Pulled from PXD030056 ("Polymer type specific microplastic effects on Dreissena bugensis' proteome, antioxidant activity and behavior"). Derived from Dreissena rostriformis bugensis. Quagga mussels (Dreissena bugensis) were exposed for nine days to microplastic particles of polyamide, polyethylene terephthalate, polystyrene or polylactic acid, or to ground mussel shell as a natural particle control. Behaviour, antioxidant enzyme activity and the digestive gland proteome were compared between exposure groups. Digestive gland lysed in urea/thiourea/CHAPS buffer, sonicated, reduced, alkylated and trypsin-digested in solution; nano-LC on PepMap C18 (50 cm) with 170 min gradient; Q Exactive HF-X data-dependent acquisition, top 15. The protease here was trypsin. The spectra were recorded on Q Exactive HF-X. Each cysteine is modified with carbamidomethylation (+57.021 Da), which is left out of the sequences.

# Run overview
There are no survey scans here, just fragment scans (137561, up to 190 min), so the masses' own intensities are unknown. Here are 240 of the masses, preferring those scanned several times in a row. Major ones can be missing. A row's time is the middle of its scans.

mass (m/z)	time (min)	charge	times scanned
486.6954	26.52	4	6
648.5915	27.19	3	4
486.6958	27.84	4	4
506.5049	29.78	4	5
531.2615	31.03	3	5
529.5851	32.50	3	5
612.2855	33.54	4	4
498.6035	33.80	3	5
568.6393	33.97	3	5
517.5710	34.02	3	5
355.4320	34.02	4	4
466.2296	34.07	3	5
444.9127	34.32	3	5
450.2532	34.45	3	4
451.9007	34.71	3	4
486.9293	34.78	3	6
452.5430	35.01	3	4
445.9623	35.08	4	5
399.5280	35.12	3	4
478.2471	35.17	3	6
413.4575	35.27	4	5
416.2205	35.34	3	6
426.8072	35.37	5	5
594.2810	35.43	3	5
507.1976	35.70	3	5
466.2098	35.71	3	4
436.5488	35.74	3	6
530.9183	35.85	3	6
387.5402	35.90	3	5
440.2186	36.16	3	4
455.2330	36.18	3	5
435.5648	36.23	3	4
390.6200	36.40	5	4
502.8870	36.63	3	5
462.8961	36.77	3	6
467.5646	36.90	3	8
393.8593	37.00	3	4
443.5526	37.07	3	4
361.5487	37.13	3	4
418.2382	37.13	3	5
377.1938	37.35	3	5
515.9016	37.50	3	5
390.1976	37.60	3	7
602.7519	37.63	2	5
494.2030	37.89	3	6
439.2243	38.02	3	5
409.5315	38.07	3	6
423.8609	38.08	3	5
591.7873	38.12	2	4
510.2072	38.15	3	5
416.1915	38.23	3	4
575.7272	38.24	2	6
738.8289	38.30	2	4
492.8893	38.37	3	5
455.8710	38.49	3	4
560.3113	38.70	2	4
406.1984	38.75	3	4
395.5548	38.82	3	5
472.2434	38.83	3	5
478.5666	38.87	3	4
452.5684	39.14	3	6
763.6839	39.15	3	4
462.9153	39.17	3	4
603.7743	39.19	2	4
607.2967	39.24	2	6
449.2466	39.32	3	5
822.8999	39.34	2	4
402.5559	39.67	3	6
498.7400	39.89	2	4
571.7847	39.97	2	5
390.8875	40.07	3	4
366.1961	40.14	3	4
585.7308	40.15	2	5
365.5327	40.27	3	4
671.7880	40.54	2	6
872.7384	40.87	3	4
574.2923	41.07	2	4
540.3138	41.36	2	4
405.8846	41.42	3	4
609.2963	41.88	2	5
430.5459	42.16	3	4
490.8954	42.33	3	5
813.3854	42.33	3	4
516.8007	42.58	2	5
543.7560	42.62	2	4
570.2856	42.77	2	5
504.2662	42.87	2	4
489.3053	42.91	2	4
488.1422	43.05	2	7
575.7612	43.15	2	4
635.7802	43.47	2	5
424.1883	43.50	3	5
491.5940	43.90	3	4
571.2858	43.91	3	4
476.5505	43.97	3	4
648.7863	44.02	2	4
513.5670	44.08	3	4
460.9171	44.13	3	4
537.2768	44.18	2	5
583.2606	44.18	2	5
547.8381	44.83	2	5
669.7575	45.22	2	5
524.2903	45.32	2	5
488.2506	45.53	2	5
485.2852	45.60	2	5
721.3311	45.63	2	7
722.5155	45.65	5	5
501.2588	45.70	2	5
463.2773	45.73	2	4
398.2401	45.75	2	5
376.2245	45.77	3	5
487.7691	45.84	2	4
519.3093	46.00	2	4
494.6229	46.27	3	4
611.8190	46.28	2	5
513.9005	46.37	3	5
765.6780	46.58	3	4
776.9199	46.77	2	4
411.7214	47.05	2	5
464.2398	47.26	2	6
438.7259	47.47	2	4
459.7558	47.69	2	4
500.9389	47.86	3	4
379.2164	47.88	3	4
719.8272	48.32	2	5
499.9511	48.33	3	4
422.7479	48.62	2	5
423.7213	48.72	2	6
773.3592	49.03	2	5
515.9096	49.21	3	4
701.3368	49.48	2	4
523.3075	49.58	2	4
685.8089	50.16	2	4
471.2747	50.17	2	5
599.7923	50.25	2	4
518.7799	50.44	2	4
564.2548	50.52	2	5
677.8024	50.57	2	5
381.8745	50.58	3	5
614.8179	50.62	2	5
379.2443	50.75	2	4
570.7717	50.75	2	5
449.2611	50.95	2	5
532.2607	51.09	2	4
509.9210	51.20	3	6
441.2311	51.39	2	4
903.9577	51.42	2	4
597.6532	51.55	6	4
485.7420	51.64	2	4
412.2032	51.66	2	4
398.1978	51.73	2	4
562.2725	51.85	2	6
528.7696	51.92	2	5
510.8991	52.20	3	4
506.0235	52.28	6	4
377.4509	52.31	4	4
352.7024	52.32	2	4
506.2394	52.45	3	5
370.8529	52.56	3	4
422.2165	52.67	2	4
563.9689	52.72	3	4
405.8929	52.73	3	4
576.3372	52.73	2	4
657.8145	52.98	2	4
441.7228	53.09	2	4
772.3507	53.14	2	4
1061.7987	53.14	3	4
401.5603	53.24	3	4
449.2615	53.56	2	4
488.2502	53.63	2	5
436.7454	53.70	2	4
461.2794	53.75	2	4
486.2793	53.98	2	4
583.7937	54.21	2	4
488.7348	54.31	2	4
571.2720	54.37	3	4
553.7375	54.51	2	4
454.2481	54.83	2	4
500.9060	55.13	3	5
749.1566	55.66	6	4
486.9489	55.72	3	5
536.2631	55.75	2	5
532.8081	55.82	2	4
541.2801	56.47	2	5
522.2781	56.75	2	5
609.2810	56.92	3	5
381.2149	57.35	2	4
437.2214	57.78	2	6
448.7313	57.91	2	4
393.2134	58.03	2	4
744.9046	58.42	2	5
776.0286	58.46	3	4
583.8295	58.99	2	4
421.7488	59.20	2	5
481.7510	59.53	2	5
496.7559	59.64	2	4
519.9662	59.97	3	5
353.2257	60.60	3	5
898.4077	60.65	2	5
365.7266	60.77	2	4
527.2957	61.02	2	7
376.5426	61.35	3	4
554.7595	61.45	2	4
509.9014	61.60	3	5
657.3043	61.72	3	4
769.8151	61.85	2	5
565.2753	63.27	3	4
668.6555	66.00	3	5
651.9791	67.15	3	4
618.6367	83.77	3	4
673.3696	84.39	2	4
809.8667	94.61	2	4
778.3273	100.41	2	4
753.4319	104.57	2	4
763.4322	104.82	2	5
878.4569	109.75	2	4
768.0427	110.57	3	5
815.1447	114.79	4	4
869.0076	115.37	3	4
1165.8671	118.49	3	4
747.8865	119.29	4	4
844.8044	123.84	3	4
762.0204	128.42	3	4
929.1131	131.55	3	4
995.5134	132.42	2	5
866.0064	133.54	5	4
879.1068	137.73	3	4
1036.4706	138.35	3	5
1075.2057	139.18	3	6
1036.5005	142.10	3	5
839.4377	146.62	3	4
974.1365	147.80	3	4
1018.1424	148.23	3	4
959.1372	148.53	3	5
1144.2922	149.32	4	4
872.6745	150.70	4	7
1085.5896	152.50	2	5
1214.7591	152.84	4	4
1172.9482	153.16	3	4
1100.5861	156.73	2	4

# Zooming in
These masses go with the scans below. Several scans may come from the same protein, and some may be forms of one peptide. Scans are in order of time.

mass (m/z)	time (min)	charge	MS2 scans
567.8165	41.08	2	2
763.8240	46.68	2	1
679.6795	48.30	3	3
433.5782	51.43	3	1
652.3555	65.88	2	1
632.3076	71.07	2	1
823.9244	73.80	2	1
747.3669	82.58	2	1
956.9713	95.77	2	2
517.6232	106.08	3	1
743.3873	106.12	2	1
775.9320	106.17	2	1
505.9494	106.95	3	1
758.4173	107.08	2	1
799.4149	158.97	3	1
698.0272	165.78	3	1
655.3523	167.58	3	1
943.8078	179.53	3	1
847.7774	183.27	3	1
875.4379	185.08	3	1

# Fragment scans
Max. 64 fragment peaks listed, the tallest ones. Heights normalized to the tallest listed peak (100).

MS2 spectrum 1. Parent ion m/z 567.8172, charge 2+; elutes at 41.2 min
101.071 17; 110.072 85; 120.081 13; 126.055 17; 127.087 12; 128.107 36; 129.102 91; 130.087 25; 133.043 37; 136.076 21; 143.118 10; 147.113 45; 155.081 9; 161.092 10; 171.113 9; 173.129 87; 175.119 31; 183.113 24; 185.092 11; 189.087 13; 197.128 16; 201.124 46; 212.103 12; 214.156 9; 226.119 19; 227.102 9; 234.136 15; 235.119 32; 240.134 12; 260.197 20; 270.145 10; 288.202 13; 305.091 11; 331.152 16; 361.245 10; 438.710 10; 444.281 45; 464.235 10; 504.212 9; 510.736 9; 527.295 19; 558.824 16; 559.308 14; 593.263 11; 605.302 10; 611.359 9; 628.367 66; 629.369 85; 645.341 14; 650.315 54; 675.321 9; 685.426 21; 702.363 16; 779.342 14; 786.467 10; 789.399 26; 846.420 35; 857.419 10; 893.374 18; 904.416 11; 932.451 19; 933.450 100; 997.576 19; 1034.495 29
Top hit: HPNTPQVTLK
Match confidence: 99%
Peak identities:
- 129.102: y1-H2O
- 110.072: immonium H
- 147.113: y1
- 235.119: b2
- 130.087: y1-NH3
- 685.426: y6
- 260.197: y2
- 997.576: y9
- 101.071: immonium Q
- 331.152: b3-H2O
- 559.308: parent-NH3 2+
- 857.419: b8-H2O
- 361.245: y3
- 786.467: y7
- 675.321: b6

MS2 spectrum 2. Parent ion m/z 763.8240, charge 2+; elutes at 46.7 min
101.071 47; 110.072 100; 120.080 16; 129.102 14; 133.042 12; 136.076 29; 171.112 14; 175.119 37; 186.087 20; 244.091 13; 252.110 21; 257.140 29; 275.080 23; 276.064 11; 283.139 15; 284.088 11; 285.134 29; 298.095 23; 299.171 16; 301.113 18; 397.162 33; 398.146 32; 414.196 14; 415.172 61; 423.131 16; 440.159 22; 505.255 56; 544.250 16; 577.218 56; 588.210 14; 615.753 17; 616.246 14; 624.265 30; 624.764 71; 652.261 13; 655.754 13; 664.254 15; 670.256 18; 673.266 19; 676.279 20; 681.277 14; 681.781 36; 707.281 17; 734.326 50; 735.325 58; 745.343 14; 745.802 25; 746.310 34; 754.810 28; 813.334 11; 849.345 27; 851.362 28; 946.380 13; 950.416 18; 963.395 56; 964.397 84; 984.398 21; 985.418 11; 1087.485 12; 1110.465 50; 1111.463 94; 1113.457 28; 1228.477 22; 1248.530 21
Top hit: LGQDEGNHVHCNF
Match confidence: 99%
Peak identities:
- 110.072: immonium H
- 577.218: y4
- 101.071: immonium Q
- 397.162: int(VHC)
- 624.265: b11 2+
- 851.362: b8
- 754.810: parent-H2O 2+
- 1113.457: y9
- 1228.477: y10
- 440.159: y3
- 984.398: y8
- 676.279: y5
- 950.416: b9
- 670.256: y11-NH3 2+
- 301.113: int(GQD)
- 707.281: y12 2+
- 615.753: b11-NH3 2+
- 423.131: y3-NH3
- 120.080: immonium F
- 299.171: b3
- 544.250: b10 2+
- 414.196: b4
- 681.277: b12 2+
- 171.112: b2
- 133.042: immonium C(cam)
- 1087.485: b10
- 813.334: y6

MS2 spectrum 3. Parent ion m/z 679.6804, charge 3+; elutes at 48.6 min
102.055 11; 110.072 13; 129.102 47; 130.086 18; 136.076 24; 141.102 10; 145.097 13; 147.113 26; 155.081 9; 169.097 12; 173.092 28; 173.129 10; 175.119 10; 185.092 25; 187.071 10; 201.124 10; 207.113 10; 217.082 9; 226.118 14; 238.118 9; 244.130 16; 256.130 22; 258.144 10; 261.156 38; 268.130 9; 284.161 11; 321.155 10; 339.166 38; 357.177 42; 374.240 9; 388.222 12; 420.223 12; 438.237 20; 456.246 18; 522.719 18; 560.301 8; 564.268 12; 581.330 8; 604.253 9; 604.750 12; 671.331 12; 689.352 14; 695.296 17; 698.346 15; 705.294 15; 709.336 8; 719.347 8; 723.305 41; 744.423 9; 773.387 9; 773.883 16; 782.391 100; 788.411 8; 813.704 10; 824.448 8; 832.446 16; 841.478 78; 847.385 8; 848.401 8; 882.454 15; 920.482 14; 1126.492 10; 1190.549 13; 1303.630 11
Top hit: TATTVPASENSHPPTTAINK
Match confidence: 90%
Peak identities:
- 782.391: y15 2+
- 841.478: y8
- 129.102: y1-H2O
- 357.177: b4-H2O
- 261.156: y2
- 173.092: b2
- 147.113: y1
- 256.130: b3-H2O
- 130.086: y1-NH3
- 456.246: b5-H2O
- 773.883: y15-NH3 2+
- 244.130: y2-NH3
- 698.346: y13 2+
- 882.454: y17 2+
- 145.097: a2
- 110.072: immonium H
- 169.097: int(PA)
- 102.055: immonium E
- 173.129: int(TV-CO)
- 201.124: int(TV)
- 141.102: int(PA-CO)
- 374.240: y3
- 744.423: y7
- 773.387: y15-H2O 2+
- 155.081: b2-H2O
- 217.082: int(SE)
- 581.330: int(PPTTAI)
- 824.448: y8-NH3

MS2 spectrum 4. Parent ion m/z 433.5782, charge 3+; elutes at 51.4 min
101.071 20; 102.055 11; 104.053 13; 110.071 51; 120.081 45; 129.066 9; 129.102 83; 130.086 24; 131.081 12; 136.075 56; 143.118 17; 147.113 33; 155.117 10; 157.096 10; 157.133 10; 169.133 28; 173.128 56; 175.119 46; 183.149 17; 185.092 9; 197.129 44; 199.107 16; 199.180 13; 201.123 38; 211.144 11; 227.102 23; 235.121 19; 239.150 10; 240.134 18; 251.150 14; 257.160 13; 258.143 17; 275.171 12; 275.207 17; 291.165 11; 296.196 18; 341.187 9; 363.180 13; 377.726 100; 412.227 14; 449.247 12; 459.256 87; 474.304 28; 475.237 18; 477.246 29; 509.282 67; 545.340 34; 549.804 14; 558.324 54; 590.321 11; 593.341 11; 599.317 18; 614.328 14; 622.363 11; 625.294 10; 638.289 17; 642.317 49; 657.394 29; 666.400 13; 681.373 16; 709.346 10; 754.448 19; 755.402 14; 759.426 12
Top hit: LSPELHIPHQK
Match confidence: 99%
Peak identities:
- 129.102: y1-H2O
- 509.282: y4
- 173.128: a2
- 110.071: immonium H
- 201.123: b2
- 147.113: y1
- 477.246: int(PELH)
- 130.086: y1-NH3
- 101.071: immonium Q
- 258.143: y2-NH3
- 549.804: y9 2+
- 412.227: y3
- 257.160: y2-H2O
- 363.180: int(PHQ)
- 759.426: y6
- 275.171: y2
- 622.363: y5
- 102.055: immonium E
Probable co-eluting peptide: IPVVPASGK (2+, m/z 434.27): b2 211.144, y3 291.165, y5 459.256, y6 558.324, y7 657.394, y8 754.448

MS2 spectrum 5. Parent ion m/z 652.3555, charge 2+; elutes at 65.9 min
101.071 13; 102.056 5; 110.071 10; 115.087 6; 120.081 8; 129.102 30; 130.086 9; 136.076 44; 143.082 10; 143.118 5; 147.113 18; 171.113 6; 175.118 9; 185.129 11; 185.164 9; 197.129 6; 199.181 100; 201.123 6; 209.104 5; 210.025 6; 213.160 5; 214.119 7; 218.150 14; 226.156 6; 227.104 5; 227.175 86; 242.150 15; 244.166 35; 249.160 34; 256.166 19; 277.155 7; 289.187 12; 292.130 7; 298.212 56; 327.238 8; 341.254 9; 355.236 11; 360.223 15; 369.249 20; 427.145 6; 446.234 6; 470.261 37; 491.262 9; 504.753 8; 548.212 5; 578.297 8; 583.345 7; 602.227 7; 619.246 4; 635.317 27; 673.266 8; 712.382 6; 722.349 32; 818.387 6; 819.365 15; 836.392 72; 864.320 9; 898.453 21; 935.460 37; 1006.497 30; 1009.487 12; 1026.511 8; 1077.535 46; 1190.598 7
Top hit: LLAAVNSGSMAAAK
Match confidence: 99%
Peak identities:
- 199.181: a2
- 227.175: b2
- 836.392: y9
- 298.212: b3
- 1077.535: y12
- 935.460: y10
- 722.349: y8
- 1006.497: y11
- 129.102: y1-H2O
- 635.317: y7
- 369.249: b4
- 256.166: int(LAA)
- 147.113: y1
- 819.365: y9-NH3
- 242.150: int(AAV)
- 360.223: y4
- 218.150: y2
- 289.187: y3
- 355.236: int(LAAV)
- 185.129: int(LA)
- 143.082: int(AA)
- 341.254: a4
- 130.086: y1-NH3
- 491.262: y5
- 578.297: y6
- 214.119: int(VN)
- 201.123: y2-NH3
- 171.113: int(AV)
- 115.087: int(AA-CO)
- 818.387: y9-H2O
- 143.118: int(AV-CO)
Probable co-eluting peptide: IYQGEELPEPK (2+, m/z 651.83): y2 244.166, b2 277.155, y4 470.261, y5 583.345, y6 712.382, y8 898.453, y9 1026.511

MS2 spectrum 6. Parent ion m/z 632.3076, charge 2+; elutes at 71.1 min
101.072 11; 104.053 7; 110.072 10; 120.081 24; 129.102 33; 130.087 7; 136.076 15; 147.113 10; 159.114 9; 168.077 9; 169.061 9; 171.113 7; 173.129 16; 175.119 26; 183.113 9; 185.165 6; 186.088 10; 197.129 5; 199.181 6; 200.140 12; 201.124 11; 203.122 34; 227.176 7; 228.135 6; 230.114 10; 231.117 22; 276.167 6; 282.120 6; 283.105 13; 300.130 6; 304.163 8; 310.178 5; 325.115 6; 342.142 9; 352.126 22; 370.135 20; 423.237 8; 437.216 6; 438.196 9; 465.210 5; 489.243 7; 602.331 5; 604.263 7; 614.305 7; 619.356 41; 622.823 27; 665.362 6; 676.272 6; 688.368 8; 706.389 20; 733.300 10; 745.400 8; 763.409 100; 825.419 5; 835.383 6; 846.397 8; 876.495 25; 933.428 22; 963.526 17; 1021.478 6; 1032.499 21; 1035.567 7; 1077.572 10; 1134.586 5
Top hit: MVVSLEDEANR picked at isotope +1
Match confidence: 99%
Peak identities:
- 203.122: a2
- 175.119: y1
- 933.428: y8
- 231.117: b2
- 1032.499: y9
- 846.397: y7
- 489.243: y4
- 104.053: immonium M

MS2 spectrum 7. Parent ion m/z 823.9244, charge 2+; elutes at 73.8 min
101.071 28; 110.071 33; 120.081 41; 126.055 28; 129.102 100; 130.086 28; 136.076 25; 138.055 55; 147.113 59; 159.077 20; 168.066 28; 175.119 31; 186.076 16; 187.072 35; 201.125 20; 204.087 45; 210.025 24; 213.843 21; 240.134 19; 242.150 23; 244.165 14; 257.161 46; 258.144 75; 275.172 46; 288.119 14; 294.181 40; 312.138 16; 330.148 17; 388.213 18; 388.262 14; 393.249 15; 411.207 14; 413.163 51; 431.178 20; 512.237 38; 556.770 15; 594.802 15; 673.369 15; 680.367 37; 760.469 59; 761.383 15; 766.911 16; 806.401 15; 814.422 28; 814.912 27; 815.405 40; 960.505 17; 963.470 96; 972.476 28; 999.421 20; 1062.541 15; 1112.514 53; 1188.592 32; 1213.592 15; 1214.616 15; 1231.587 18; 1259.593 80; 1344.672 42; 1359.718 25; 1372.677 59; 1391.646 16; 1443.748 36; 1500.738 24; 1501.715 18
Top hit: DATPAEREELFIQK
Match confidence: 99%
Peak identities:
- 129.102: y1-H2O
- 1259.593: b11
- 258.144: y2-NH3
- 147.113: y1
- 1372.677: b12
- 1112.514: b10
- 257.161: y2-H2O
- 275.172: y2
- 120.081: immonium F
- 815.405: parent-NH3 2+
- 680.367: y11 2+
- 1443.748: y12-NH3
- 187.072: b2
- 130.086: y1-NH3
- 101.071: immonium Q
- 814.912: parent-H2O 2+
- 1359.718: y11
- 1500.738: b13
- 159.077: a2
- 556.770: b10 2+
- 388.262: y3
- 288.119: b3

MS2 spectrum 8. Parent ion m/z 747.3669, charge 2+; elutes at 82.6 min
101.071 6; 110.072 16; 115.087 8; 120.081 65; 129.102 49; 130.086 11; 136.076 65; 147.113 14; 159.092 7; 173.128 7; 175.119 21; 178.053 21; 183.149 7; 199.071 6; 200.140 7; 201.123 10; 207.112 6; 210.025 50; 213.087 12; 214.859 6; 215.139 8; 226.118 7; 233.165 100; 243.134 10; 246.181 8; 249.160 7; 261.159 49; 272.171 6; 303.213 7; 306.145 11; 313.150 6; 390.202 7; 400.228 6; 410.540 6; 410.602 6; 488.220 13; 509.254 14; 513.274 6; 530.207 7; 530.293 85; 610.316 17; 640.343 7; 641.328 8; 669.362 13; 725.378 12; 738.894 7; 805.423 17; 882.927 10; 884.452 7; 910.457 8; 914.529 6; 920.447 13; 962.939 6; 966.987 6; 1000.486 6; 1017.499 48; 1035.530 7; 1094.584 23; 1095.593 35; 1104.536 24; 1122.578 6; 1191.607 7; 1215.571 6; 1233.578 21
Top hit: FLESPDFQPNTAK
Match confidence: 99%
Peak identities:
- 233.165: a2
- 530.293: y5
- 120.081: immonium F
- 129.102: y1-H2O
- 261.159: b2
- 1017.499: y9
- 1104.536: y10
- 1233.578: y11
- 805.423: y7
- 509.254: y9 2+
- 147.113: y1
- 920.447: y8
- 213.087: int(PD)
- 130.086: y1-NH3
- 201.123: y2-NH3
- 243.134: int(LE)
- 215.139: int(LE-CO)
- 641.328: y6-NH3
- 390.202: b3
- 226.118: int(QP)
- 640.343: y6-H2O
- 200.140: y2-H2O
- 313.150: int(PNT)
- 1215.571: y11-H2O
- 101.071: immonium Q

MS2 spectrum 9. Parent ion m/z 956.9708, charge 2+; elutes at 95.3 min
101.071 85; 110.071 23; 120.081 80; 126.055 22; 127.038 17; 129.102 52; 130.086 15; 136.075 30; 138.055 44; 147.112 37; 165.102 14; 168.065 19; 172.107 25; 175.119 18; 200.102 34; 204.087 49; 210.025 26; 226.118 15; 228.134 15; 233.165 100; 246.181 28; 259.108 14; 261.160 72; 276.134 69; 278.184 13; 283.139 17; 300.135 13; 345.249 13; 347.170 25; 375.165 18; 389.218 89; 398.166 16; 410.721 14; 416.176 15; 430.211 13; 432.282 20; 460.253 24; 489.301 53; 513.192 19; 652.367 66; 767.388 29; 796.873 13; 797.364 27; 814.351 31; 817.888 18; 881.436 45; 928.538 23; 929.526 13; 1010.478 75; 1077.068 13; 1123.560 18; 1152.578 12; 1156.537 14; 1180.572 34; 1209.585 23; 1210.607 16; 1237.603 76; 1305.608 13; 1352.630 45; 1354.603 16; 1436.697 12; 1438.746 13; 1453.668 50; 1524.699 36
Top hit: IFQATDGGIENDYGSVVK
Match confidence: 99%
Peak identities:
- 233.165: a2
- 389.218: b3
- 101.071: immonium Q
- 120.081: immonium F
- 1237.603: y12
- 1010.478: y9
- 261.160: b2
- 276.134: int(FQ)
- 652.367: y6
- 489.301: y5
- 129.102: y1-H2O
- 1453.668: y14
- 881.436: y8
- 1352.630: y13
- 147.112: y1
- 1524.699: y15
- 1180.572: y11
- 200.102: int(QA)
- 136.075: immonium Y
- 767.388: y7
- 246.181: y2
- 172.107: int(QA-CO)
- 347.170: int(FQA)
- 460.253: b4
- 432.282: y4
- 817.888: y16-H2O 2+
- 1123.560: y10
- 228.134: int(GGI)
- 416.176: int(QATD)
- 130.086: y1-NH3
- 345.249: y3

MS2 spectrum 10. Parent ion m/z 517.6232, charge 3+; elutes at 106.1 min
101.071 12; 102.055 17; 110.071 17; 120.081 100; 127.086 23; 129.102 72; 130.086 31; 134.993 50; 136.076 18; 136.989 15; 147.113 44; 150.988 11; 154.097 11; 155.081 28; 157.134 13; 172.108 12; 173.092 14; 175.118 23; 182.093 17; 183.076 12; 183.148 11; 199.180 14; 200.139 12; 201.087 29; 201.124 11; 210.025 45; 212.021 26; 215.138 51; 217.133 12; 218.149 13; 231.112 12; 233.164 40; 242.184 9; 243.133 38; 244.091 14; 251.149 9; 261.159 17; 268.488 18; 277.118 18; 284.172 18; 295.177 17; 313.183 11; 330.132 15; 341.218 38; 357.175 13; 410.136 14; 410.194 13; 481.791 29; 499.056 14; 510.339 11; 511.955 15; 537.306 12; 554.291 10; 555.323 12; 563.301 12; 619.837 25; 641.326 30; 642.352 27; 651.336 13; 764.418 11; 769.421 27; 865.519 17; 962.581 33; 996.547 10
Top hit: QAILENLKFEFAK
Match confidence: 99%
Peak identities:
- 120.081: immonium F
- 129.102: y1-H2O
- 147.113: y1
- 130.086: y1-NH3
- 641.326: y5
- 769.421: y6
- 619.837: y10 2+
- 102.055: immonium E
- 295.177: b3-H2O
- 182.093: b2-H2O
- 511.955: parent-NH3 3+
- 651.336: b6-H2O
- 218.149: y2
- 357.175: int(LEN)
- 200.139: y2-H2O
- 537.306: b5-H2O
- 172.108: a2
- 101.071: a1
- 563.301: y9 2+
- 183.076: b2-NH3
- 201.124: y2-NH3
- 313.183: b3
- 764.418: b7-H2O
- 996.547: y8
- 554.291: y9-H2O 2+

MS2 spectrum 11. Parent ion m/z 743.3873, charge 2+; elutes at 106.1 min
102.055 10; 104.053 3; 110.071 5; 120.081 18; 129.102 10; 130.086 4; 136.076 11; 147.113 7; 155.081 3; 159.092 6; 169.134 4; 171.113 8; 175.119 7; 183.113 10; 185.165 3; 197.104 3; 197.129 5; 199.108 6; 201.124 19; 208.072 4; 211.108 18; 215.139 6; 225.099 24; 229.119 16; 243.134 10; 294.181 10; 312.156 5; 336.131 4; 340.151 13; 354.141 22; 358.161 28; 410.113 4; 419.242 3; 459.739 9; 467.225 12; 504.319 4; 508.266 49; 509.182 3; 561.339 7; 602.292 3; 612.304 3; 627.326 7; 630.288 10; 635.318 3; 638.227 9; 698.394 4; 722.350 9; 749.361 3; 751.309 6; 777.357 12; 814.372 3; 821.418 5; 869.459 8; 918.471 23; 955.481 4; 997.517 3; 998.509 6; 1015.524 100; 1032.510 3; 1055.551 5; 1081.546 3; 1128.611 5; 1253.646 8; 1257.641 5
Top hit: EVELPPVSSEIMR
Match confidence: 99%
Peak identities:
- 1015.524: y9
- 508.266: y9 2+
- 358.161: b3
- 918.471: y8
- 201.124: a2
- 211.108: b2-H2O
- 229.119: b2
- 340.151: b3-H2O
- 102.055: a1
- 243.134: int(EL)
- 294.181: int(PPV)
- 722.350: y6
- 459.739: y8 2+
- 175.119: y1
- 215.139: int(EL-CO)
- 821.418: y7
- 1257.641: y11
- 1128.611: y10
- 197.129: int(PV)
- 169.134: int(PV-CO)
- 104.053: immonium M
- 635.318: y5
- 997.517: y9-H2O
- 419.242: y3

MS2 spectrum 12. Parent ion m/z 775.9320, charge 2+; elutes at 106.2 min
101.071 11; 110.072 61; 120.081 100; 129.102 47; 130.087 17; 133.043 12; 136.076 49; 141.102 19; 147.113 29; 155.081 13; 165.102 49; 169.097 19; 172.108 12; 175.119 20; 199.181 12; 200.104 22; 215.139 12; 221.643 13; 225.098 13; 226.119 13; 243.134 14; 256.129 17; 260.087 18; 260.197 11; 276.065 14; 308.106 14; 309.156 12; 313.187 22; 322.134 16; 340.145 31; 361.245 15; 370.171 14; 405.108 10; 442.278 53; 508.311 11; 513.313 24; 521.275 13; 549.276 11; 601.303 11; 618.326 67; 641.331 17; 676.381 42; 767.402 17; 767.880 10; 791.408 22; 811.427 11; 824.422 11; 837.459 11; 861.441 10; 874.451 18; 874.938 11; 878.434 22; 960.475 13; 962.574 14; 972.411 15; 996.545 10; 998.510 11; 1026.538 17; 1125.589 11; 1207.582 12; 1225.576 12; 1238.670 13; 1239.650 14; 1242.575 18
The same neutral mass as scan 10, at another charge and at about the same time. Recurring here: that scan's b3, y1, y5 and y8.
Top hit: QAILENLKFEFAK
Match confidence: 99%
Peak identities:
- 120.081: immonium F
- 129.102: y1-H2O
- 676.381: y11 2+
- 147.113: y1
- 313.187: b3
- 200.104: b2
- 641.331: y5
- 130.087: y1-NH3
- 1238.670: y10
- 172.108: a2
- 101.071: a1
- 1125.589: y9
- 996.545: y8

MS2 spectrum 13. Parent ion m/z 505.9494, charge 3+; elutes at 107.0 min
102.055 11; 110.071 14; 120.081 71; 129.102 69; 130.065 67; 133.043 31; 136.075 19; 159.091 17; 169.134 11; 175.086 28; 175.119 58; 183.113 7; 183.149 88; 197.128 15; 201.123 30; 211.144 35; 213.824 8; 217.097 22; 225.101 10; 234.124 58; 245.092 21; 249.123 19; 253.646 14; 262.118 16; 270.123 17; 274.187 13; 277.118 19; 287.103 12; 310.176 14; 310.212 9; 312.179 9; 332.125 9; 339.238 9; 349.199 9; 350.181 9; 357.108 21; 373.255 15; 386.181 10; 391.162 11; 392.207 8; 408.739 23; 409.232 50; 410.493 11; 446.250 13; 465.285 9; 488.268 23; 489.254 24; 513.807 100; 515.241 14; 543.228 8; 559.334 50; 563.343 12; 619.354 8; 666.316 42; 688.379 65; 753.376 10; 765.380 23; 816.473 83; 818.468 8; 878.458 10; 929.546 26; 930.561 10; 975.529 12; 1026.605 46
Top hit: NFEVPIKEWVVR
Match confidence: 99%
Peak identities:
- 513.807: y8 2+
- 183.149: int(PI-CO)
- 816.473: y6
- 120.081: immonium F
- 688.379: y5
- 175.119: y1
- 234.124: a2
- 559.334: y4
- 1026.605: y8
- 211.144: int(PI)
- 929.546: y7
- 408.739: y6 2+
- 245.092: b2-NH3
- 277.118: int(FE)
- 249.123: int(FE-CO)
- 159.091: immonium W
- 262.118: b2
- 373.255: y3
- 197.128: int(VP)
- 274.187: y2
- 563.343: y9 2+
- 169.134: int(VP-CO)
- 391.162: b3
- 102.055: immonium E
- 310.212: int(VPI)
- 339.238: int(PIK)
- 465.285: y7 2+
- 619.354: y10-NH3 2+

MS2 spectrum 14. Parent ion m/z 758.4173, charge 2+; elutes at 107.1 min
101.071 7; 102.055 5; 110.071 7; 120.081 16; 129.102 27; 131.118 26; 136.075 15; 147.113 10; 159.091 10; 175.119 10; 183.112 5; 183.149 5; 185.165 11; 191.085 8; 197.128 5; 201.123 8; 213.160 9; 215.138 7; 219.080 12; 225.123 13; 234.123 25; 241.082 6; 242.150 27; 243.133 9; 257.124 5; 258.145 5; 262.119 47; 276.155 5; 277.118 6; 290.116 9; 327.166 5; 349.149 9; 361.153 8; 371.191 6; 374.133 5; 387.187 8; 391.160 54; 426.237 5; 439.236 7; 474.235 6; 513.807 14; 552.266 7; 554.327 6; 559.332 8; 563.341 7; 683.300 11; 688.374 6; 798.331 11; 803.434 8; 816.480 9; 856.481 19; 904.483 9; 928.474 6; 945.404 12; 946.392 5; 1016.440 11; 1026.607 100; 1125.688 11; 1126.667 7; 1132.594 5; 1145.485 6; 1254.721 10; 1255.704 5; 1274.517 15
The same neutral mass as scan 13, in a different charge state and at about the same time. Recurring here: that scan's b3, y1, y4, y5, y6, y8, y8 2+ and y9 2+.
Top hit: NFEVPIKEWVVR
Match confidence: 99%
Peak identities:
- 1026.607: y8
- 391.160: b3
- 262.119: b2
- 234.123: a2
- 120.081: immonium F
- 513.807: y8 2+
- 1125.688: y9
- 1254.721: y10
- 175.119: y1
- 159.091: immonium W
- 816.480: y6
- 559.332: y4
- 563.341: y9 2+
- 277.118: int(FE)
- 688.374: y5
- 554.327: y9-H2O 2+
- 102.055: immonium E
- 197.128: int(VP)
- 258.145: int(KE)
- 374.133: b3-NH3
Probable co-eluting peptide: M(ox)AAAIKPTQVIEVTGNSWVIK (3+, m/z 758.08): y1 147.113, b2 219.080, b3 290.116, b4 361.153, b5 474.235, y7 803.434, y8 904.483, y10 1132.594

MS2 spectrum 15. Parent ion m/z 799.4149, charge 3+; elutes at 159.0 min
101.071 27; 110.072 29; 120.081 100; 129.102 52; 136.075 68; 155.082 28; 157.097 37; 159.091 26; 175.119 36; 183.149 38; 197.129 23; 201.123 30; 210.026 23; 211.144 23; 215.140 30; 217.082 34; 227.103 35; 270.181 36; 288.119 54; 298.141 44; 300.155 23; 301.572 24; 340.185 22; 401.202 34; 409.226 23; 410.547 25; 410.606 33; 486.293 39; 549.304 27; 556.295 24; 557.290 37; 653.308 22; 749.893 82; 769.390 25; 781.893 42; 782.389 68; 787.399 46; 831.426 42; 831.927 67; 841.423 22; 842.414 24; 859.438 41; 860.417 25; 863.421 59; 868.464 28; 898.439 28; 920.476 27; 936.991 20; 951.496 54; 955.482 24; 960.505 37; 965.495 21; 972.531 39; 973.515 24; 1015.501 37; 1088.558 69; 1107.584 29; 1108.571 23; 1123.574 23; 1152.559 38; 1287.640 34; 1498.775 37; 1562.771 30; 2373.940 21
Top hit: GVITDAIYPEAIHM(ox)FATNLFR picked at isotope +1
Match confidence: 90%
Peak identities:
- 120.081: immonium F
- 749.893: y13-CH4SO 2+
- 1088.558: y9-CH4SO
- 782.389: y13 2+ iso1
- 136.075: immonium Y
- 831.927: y14-CH4SO 2+ iso1
- 863.421: y14 2+
- 288.119: int(TDA)
- 951.496: y8-CH4SO
- 129.102: a2
- 298.141: int(PEA)
- 831.426: y14-CH4SO 2+
- 781.893: y13 2+
- 1152.559: y9
- 1498.775: y13-CH4SO
- 557.290: b6
- 157.097: b2
- 1015.501: y8
- 175.119: y1
- 270.181: b3
- 401.202: int(ITDA)
- 1562.771: y13
- 110.072: immonium H
- 868.464: y7
- 955.482: y16 2+
- 300.155: int(DAI)

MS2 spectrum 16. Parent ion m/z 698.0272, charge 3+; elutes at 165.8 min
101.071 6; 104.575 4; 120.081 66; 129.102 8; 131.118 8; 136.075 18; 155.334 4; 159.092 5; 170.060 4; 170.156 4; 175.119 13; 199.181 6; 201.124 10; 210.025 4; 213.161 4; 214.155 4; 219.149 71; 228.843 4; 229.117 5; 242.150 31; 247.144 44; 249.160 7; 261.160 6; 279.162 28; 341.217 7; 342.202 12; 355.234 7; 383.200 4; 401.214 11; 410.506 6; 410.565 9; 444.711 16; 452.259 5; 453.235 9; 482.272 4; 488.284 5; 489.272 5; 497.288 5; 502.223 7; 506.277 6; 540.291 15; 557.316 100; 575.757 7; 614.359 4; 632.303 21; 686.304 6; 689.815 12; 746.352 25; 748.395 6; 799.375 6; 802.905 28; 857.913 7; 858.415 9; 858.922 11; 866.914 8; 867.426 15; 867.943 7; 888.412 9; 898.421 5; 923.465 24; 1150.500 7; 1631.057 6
Top hit: FVLQLLDLFDSEDPRER
Match confidence: 99%
Peak identities:
- 557.316: y4
- 219.149: a2
- 120.081: immonium F
- 247.144: b2
- 242.150: int(LQ)
- 279.162: y4 2+
- 802.905: y13 2+
- 746.352: y12 2+
- 923.465: y15 2+
- 632.303: y10 2+
- 444.711: y7 2+
- 540.291: y4-NH3
- 175.119: y1
- 689.815: y11 2+
- 342.202: int(LLD)
- 858.922: y14-NH3 2+ iso1
- 201.124: int(LD-CO)
- 888.412: y7
- 858.415: y14-NH3 2+
- 866.914: y14 2+
- 341.217: int(VLQ)
- 857.913: y14-H2O 2+
- 575.757: y9 2+
- 1150.500: y9
- 355.234: int(LQL)
- 502.223: y8 2+
- 261.160: int(LF)
- 101.071: immonium Q
- 229.117: int(LD)
- 488.284: b4
- 489.272: int(LDLF)
- 213.161: int(VL)
- 383.200: int(PRE)
- 214.155: int(LQ-CO)

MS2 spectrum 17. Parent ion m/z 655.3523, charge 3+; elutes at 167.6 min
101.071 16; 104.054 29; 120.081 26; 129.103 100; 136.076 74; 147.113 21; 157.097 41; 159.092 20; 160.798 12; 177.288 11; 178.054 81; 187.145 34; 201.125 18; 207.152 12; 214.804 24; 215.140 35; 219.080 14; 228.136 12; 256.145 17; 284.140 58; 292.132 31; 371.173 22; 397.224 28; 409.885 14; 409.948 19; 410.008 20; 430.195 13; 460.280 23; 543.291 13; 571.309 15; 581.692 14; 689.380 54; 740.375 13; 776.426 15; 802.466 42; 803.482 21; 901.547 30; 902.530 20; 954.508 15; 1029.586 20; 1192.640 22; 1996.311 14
Top hit: GVMSPWIYQVLTQAEIK picked at isotope +1
Match confidence: 99%
Peak identities:
- 129.103: a2
- 136.076: immonium Y
- 284.140: int(PW)
- 689.380: y6
- 802.466: y7
- 157.097: b2
- 215.140: int(LT)
- 187.145: int(LT-CO)
- 292.132: int(YQ)
- 901.547: y8
- 104.054: immonium M
- 397.224: int(PWI)
- 460.280: y4
- 1192.640: y10
- 371.173: int(SPW)
- 147.113: y1
- 159.092: immonium W
- 1029.586: y9
- 256.145: int(PW-CO)
- 101.071: immonium Q
- 571.309: y5-NH3
- 219.080: int(MS)
- 430.195: int(TQAE)
- 228.136: int(QV)

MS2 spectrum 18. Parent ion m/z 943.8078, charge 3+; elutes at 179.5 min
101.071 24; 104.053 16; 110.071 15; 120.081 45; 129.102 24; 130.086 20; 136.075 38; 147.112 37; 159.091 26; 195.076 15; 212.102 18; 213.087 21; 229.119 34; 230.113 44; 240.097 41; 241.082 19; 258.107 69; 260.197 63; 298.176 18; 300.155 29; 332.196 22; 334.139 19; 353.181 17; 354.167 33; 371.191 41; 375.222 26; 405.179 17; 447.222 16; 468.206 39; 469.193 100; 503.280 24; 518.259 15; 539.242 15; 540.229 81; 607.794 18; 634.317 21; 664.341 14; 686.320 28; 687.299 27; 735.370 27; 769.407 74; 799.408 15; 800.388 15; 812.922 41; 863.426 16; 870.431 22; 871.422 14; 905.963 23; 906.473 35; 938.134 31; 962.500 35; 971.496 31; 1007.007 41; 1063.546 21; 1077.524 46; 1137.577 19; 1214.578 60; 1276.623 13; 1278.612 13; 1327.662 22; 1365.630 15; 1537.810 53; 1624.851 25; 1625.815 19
Top hit: QELDAFLAMSVSPLLHDVQTMQDLK
Match confidence: 99%
Peak identities:
- 469.193: b4-NH3
- 540.229: b5-NH3
- 769.407: y13 2+
- 258.107: b2
- 260.197: y2
- 1214.578: y10
- 1537.810: y13
- 1077.524: y9
- 120.081: immonium F
- 230.113: a2
- 1007.007: y18 2+
- 240.097: b2-H2O
- 371.191: b3
- 812.922: y14 2+
- 468.206: b4-H2O
- 147.112: y1
- 962.500: y8
- 906.473: y16 2+ iso1
- 229.119: int(LD)
- 354.167: b3-NH3
- 971.496: y17 2+
- 938.134: parent-NH3 3+
- 300.155: int(LDA)
- 686.320: b6-H2O
- 735.370: y6
- 687.299: b6-NH3
- 375.222: y3
- 1624.851: y14
- 503.280: y4
- 129.102: y1-H2O
- 101.071: a1
- 905.963: y16 2+
- 332.196: int(AFL)
- 870.431: b8-H2O
- 1327.662: y11
- 634.317: y5
- 1063.546: y19 2+
- 130.086: y1-NH3
- 334.139: int(DAF)
- 241.082: b2-NH3
- 298.176: int(SPL)
- 607.794: y10 2+
- 405.179: int(MSVS)
- 353.181: b3-H2O
- 104.053: immonium M
- 863.426: y7
- 447.222: int(LDAF)
- 799.408: b7-H2O
- 800.388: b7-NH3
- 539.242: b5-H2O
- 110.071: immonium H
- 664.341: y11 2+
- 871.422: b8-NH3
- 1276.623: b23-H2O 2+

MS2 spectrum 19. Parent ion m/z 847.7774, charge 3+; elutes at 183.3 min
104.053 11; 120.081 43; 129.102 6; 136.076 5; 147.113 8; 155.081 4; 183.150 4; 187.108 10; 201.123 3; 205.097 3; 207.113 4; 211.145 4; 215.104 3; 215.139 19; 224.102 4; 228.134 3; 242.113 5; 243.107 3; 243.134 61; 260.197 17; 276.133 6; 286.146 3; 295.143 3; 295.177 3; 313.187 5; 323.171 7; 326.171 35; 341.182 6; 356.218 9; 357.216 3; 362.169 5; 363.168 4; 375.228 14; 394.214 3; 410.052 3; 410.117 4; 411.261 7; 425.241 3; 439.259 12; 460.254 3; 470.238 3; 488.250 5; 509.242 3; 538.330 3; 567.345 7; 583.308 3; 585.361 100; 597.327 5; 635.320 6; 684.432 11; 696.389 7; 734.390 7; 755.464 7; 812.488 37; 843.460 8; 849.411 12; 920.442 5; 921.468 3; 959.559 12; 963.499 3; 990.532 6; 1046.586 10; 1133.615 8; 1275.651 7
Top hit: unassigned

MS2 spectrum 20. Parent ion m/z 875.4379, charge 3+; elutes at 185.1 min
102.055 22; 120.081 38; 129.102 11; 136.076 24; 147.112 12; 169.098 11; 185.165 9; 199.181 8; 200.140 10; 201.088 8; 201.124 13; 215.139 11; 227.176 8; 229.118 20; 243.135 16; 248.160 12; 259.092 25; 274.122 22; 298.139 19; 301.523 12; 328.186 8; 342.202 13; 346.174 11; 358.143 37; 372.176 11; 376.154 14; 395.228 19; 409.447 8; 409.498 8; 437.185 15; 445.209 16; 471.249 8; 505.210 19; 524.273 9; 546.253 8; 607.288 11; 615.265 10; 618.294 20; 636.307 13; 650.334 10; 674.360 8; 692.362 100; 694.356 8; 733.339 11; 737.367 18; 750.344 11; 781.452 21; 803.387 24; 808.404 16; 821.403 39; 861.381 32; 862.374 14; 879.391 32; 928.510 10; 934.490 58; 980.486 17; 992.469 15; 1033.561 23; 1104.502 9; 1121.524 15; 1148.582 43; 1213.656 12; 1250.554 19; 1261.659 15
Top hit: EVM(ox)FLNELEEILDVIEPAEFTK
Match confidence: 99%
Peak identities:
- 692.362: y6
- 934.490: y8
- 1148.582: y10
- 821.403: y7
- 120.081: immonium F
- 358.143: b3-H2O
- 879.391: b7
- 861.381: b7-H2O
- 259.092: int(EE)
- 803.387: y7-H2O
- 1033.561: y9
- 102.055: a1
- 618.294: b5-H2O
- 229.118: b2
- 298.139: int(EPA)
- 1250.554: b10
- 395.228: y3
- 505.210: b4-H2O
- 445.209: int(PAEF)
- 808.404: y14-NH3 2+
- 243.135: int(EL)
- 1121.524: b9
- 992.469: b8
- 1261.659: y11
- 376.154: b3
- 862.374: b7-NH3
- 342.202: int(ILD)
- 636.307: b5
- 201.124: a2
- 147.112: y1
- 248.160: y2
- 750.344: b6
- 372.176: int(ELE)
- 169.098: int(PA)
- 215.139: int(EL-CO)
- 129.102: y1-H2O
- 524.273: y4
- 1104.502: b9-NH3
- 199.181: int(IL-CO)
- 227.176: int(IL)
- 201.088: int(AE)
- 674.360: y6-H2O
- 546.253: int(PAEFT)
- 328.186: int(LDV)

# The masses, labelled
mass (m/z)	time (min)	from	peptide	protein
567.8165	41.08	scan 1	HPNTPQVTLK	Uncharacterized protein (A0A9D4JRB3)
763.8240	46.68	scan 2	LGQDEGNHVHCNF	SH3b domain-containing protein (A0A9D4DC42)
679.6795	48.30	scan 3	TATTVPASENSHPPTTAINK	Serine/threonine protein phosphatase 2A regulatory subunit (A0A9D4L8K3)
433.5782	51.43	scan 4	LSPELHIPHQK	Uncharacterized protein (A0A9D4JRB3)
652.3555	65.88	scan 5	LLAAVNSGSMAAAK	SH3b domain-containing protein (A0A9D4DC42)
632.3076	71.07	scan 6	MVVSLEDEANR picked at isotope +1	Uncharacterized protein (A0A9D4JRB3)
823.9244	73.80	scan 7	DATPAEREELFIQK	Serine/threonine protein phosphatase 2A regulatory subunit (A0A9D4L8K3)
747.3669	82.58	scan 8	FLESPDFQPNTAK	Serine/threonine protein phosphatase 2A regulatory subunit (A0A9D4L8K3)
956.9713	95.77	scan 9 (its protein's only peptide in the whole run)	IFQATDGGIENDYGSVVK	Sushi domain-containing protein (A0A9D4HCE4) (rests on one peptide)
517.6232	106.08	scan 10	QAILENLKFEFAK	Uncharacterized protein (A0A9D4JRB3)
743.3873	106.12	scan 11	EVELPPVSSEIMR	Uncharacterized protein (A0A9D4JRB3)
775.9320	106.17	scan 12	QAILENLKFEFAK	Uncharacterized protein (A0A9D4JRB3)
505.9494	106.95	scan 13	NFEVPIKEWVVR	Uncharacterized protein (A0A9D4JRB3)
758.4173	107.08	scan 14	NFEVPIKEWVVR	Uncharacterized protein (A0A9D4JRB3)
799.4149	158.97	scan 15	GVITDAIYPEAIHM(ox)FATNLFR picked at isotope +1	Serine/threonine protein phosphatase 2A regulatory subunit (A0A9D4L8K3)
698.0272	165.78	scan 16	FVLQLLDLFDSEDPRER	Serine/threonine protein phosphatase 2A regulatory subunit (A0A9D4L8K3)
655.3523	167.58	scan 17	GVMSPWIYQVLTQAEIK picked at isotope +1	Uncharacterized protein (A0A9D4JRB3)
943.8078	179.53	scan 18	QELDAFLAMSVSPLLHDVQTMQDLK	Uncharacterized protein (A0A9D4JRB3)
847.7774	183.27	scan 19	unknown	-
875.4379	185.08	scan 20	EVM(ox)FLNELEEILDVIEPAEFTK	Serine/threonine protein phosphatase 2A regulatory subunit (A0A9D4L8K3)

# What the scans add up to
- Scans 1, 4, 6, 10, 11, 12, 13, 14, 17 and 18: 8 peptides of Uncharacterized protein (DPMN_118691, A0A9D4JRB3, Dreissena polymorpha). These scans cover residues 22-32, 42-54, 63-90, 136-157, 241-265 and 346-358 of its 626 residues.
- Scans 2 and 5: 2 peptides of SH3b domain-containing protein (DPMN_181315, A0A9D4DC42, Dreissena polymorpha). These scans cover residues 124-137 and 246-258 of its 258 residues.
- Scans 3, 7, 8, 15, 16 and 20: 6 peptides of Serine/threonine protein phosphatase 2A regulatory subunit (DPMN_096078, A0A9D4L8K3, Dreissena polymorpha). These scans cover residues 37-56, 92-105, 145-165, 204-216, 223-239 and 361-382 of its 591 residues.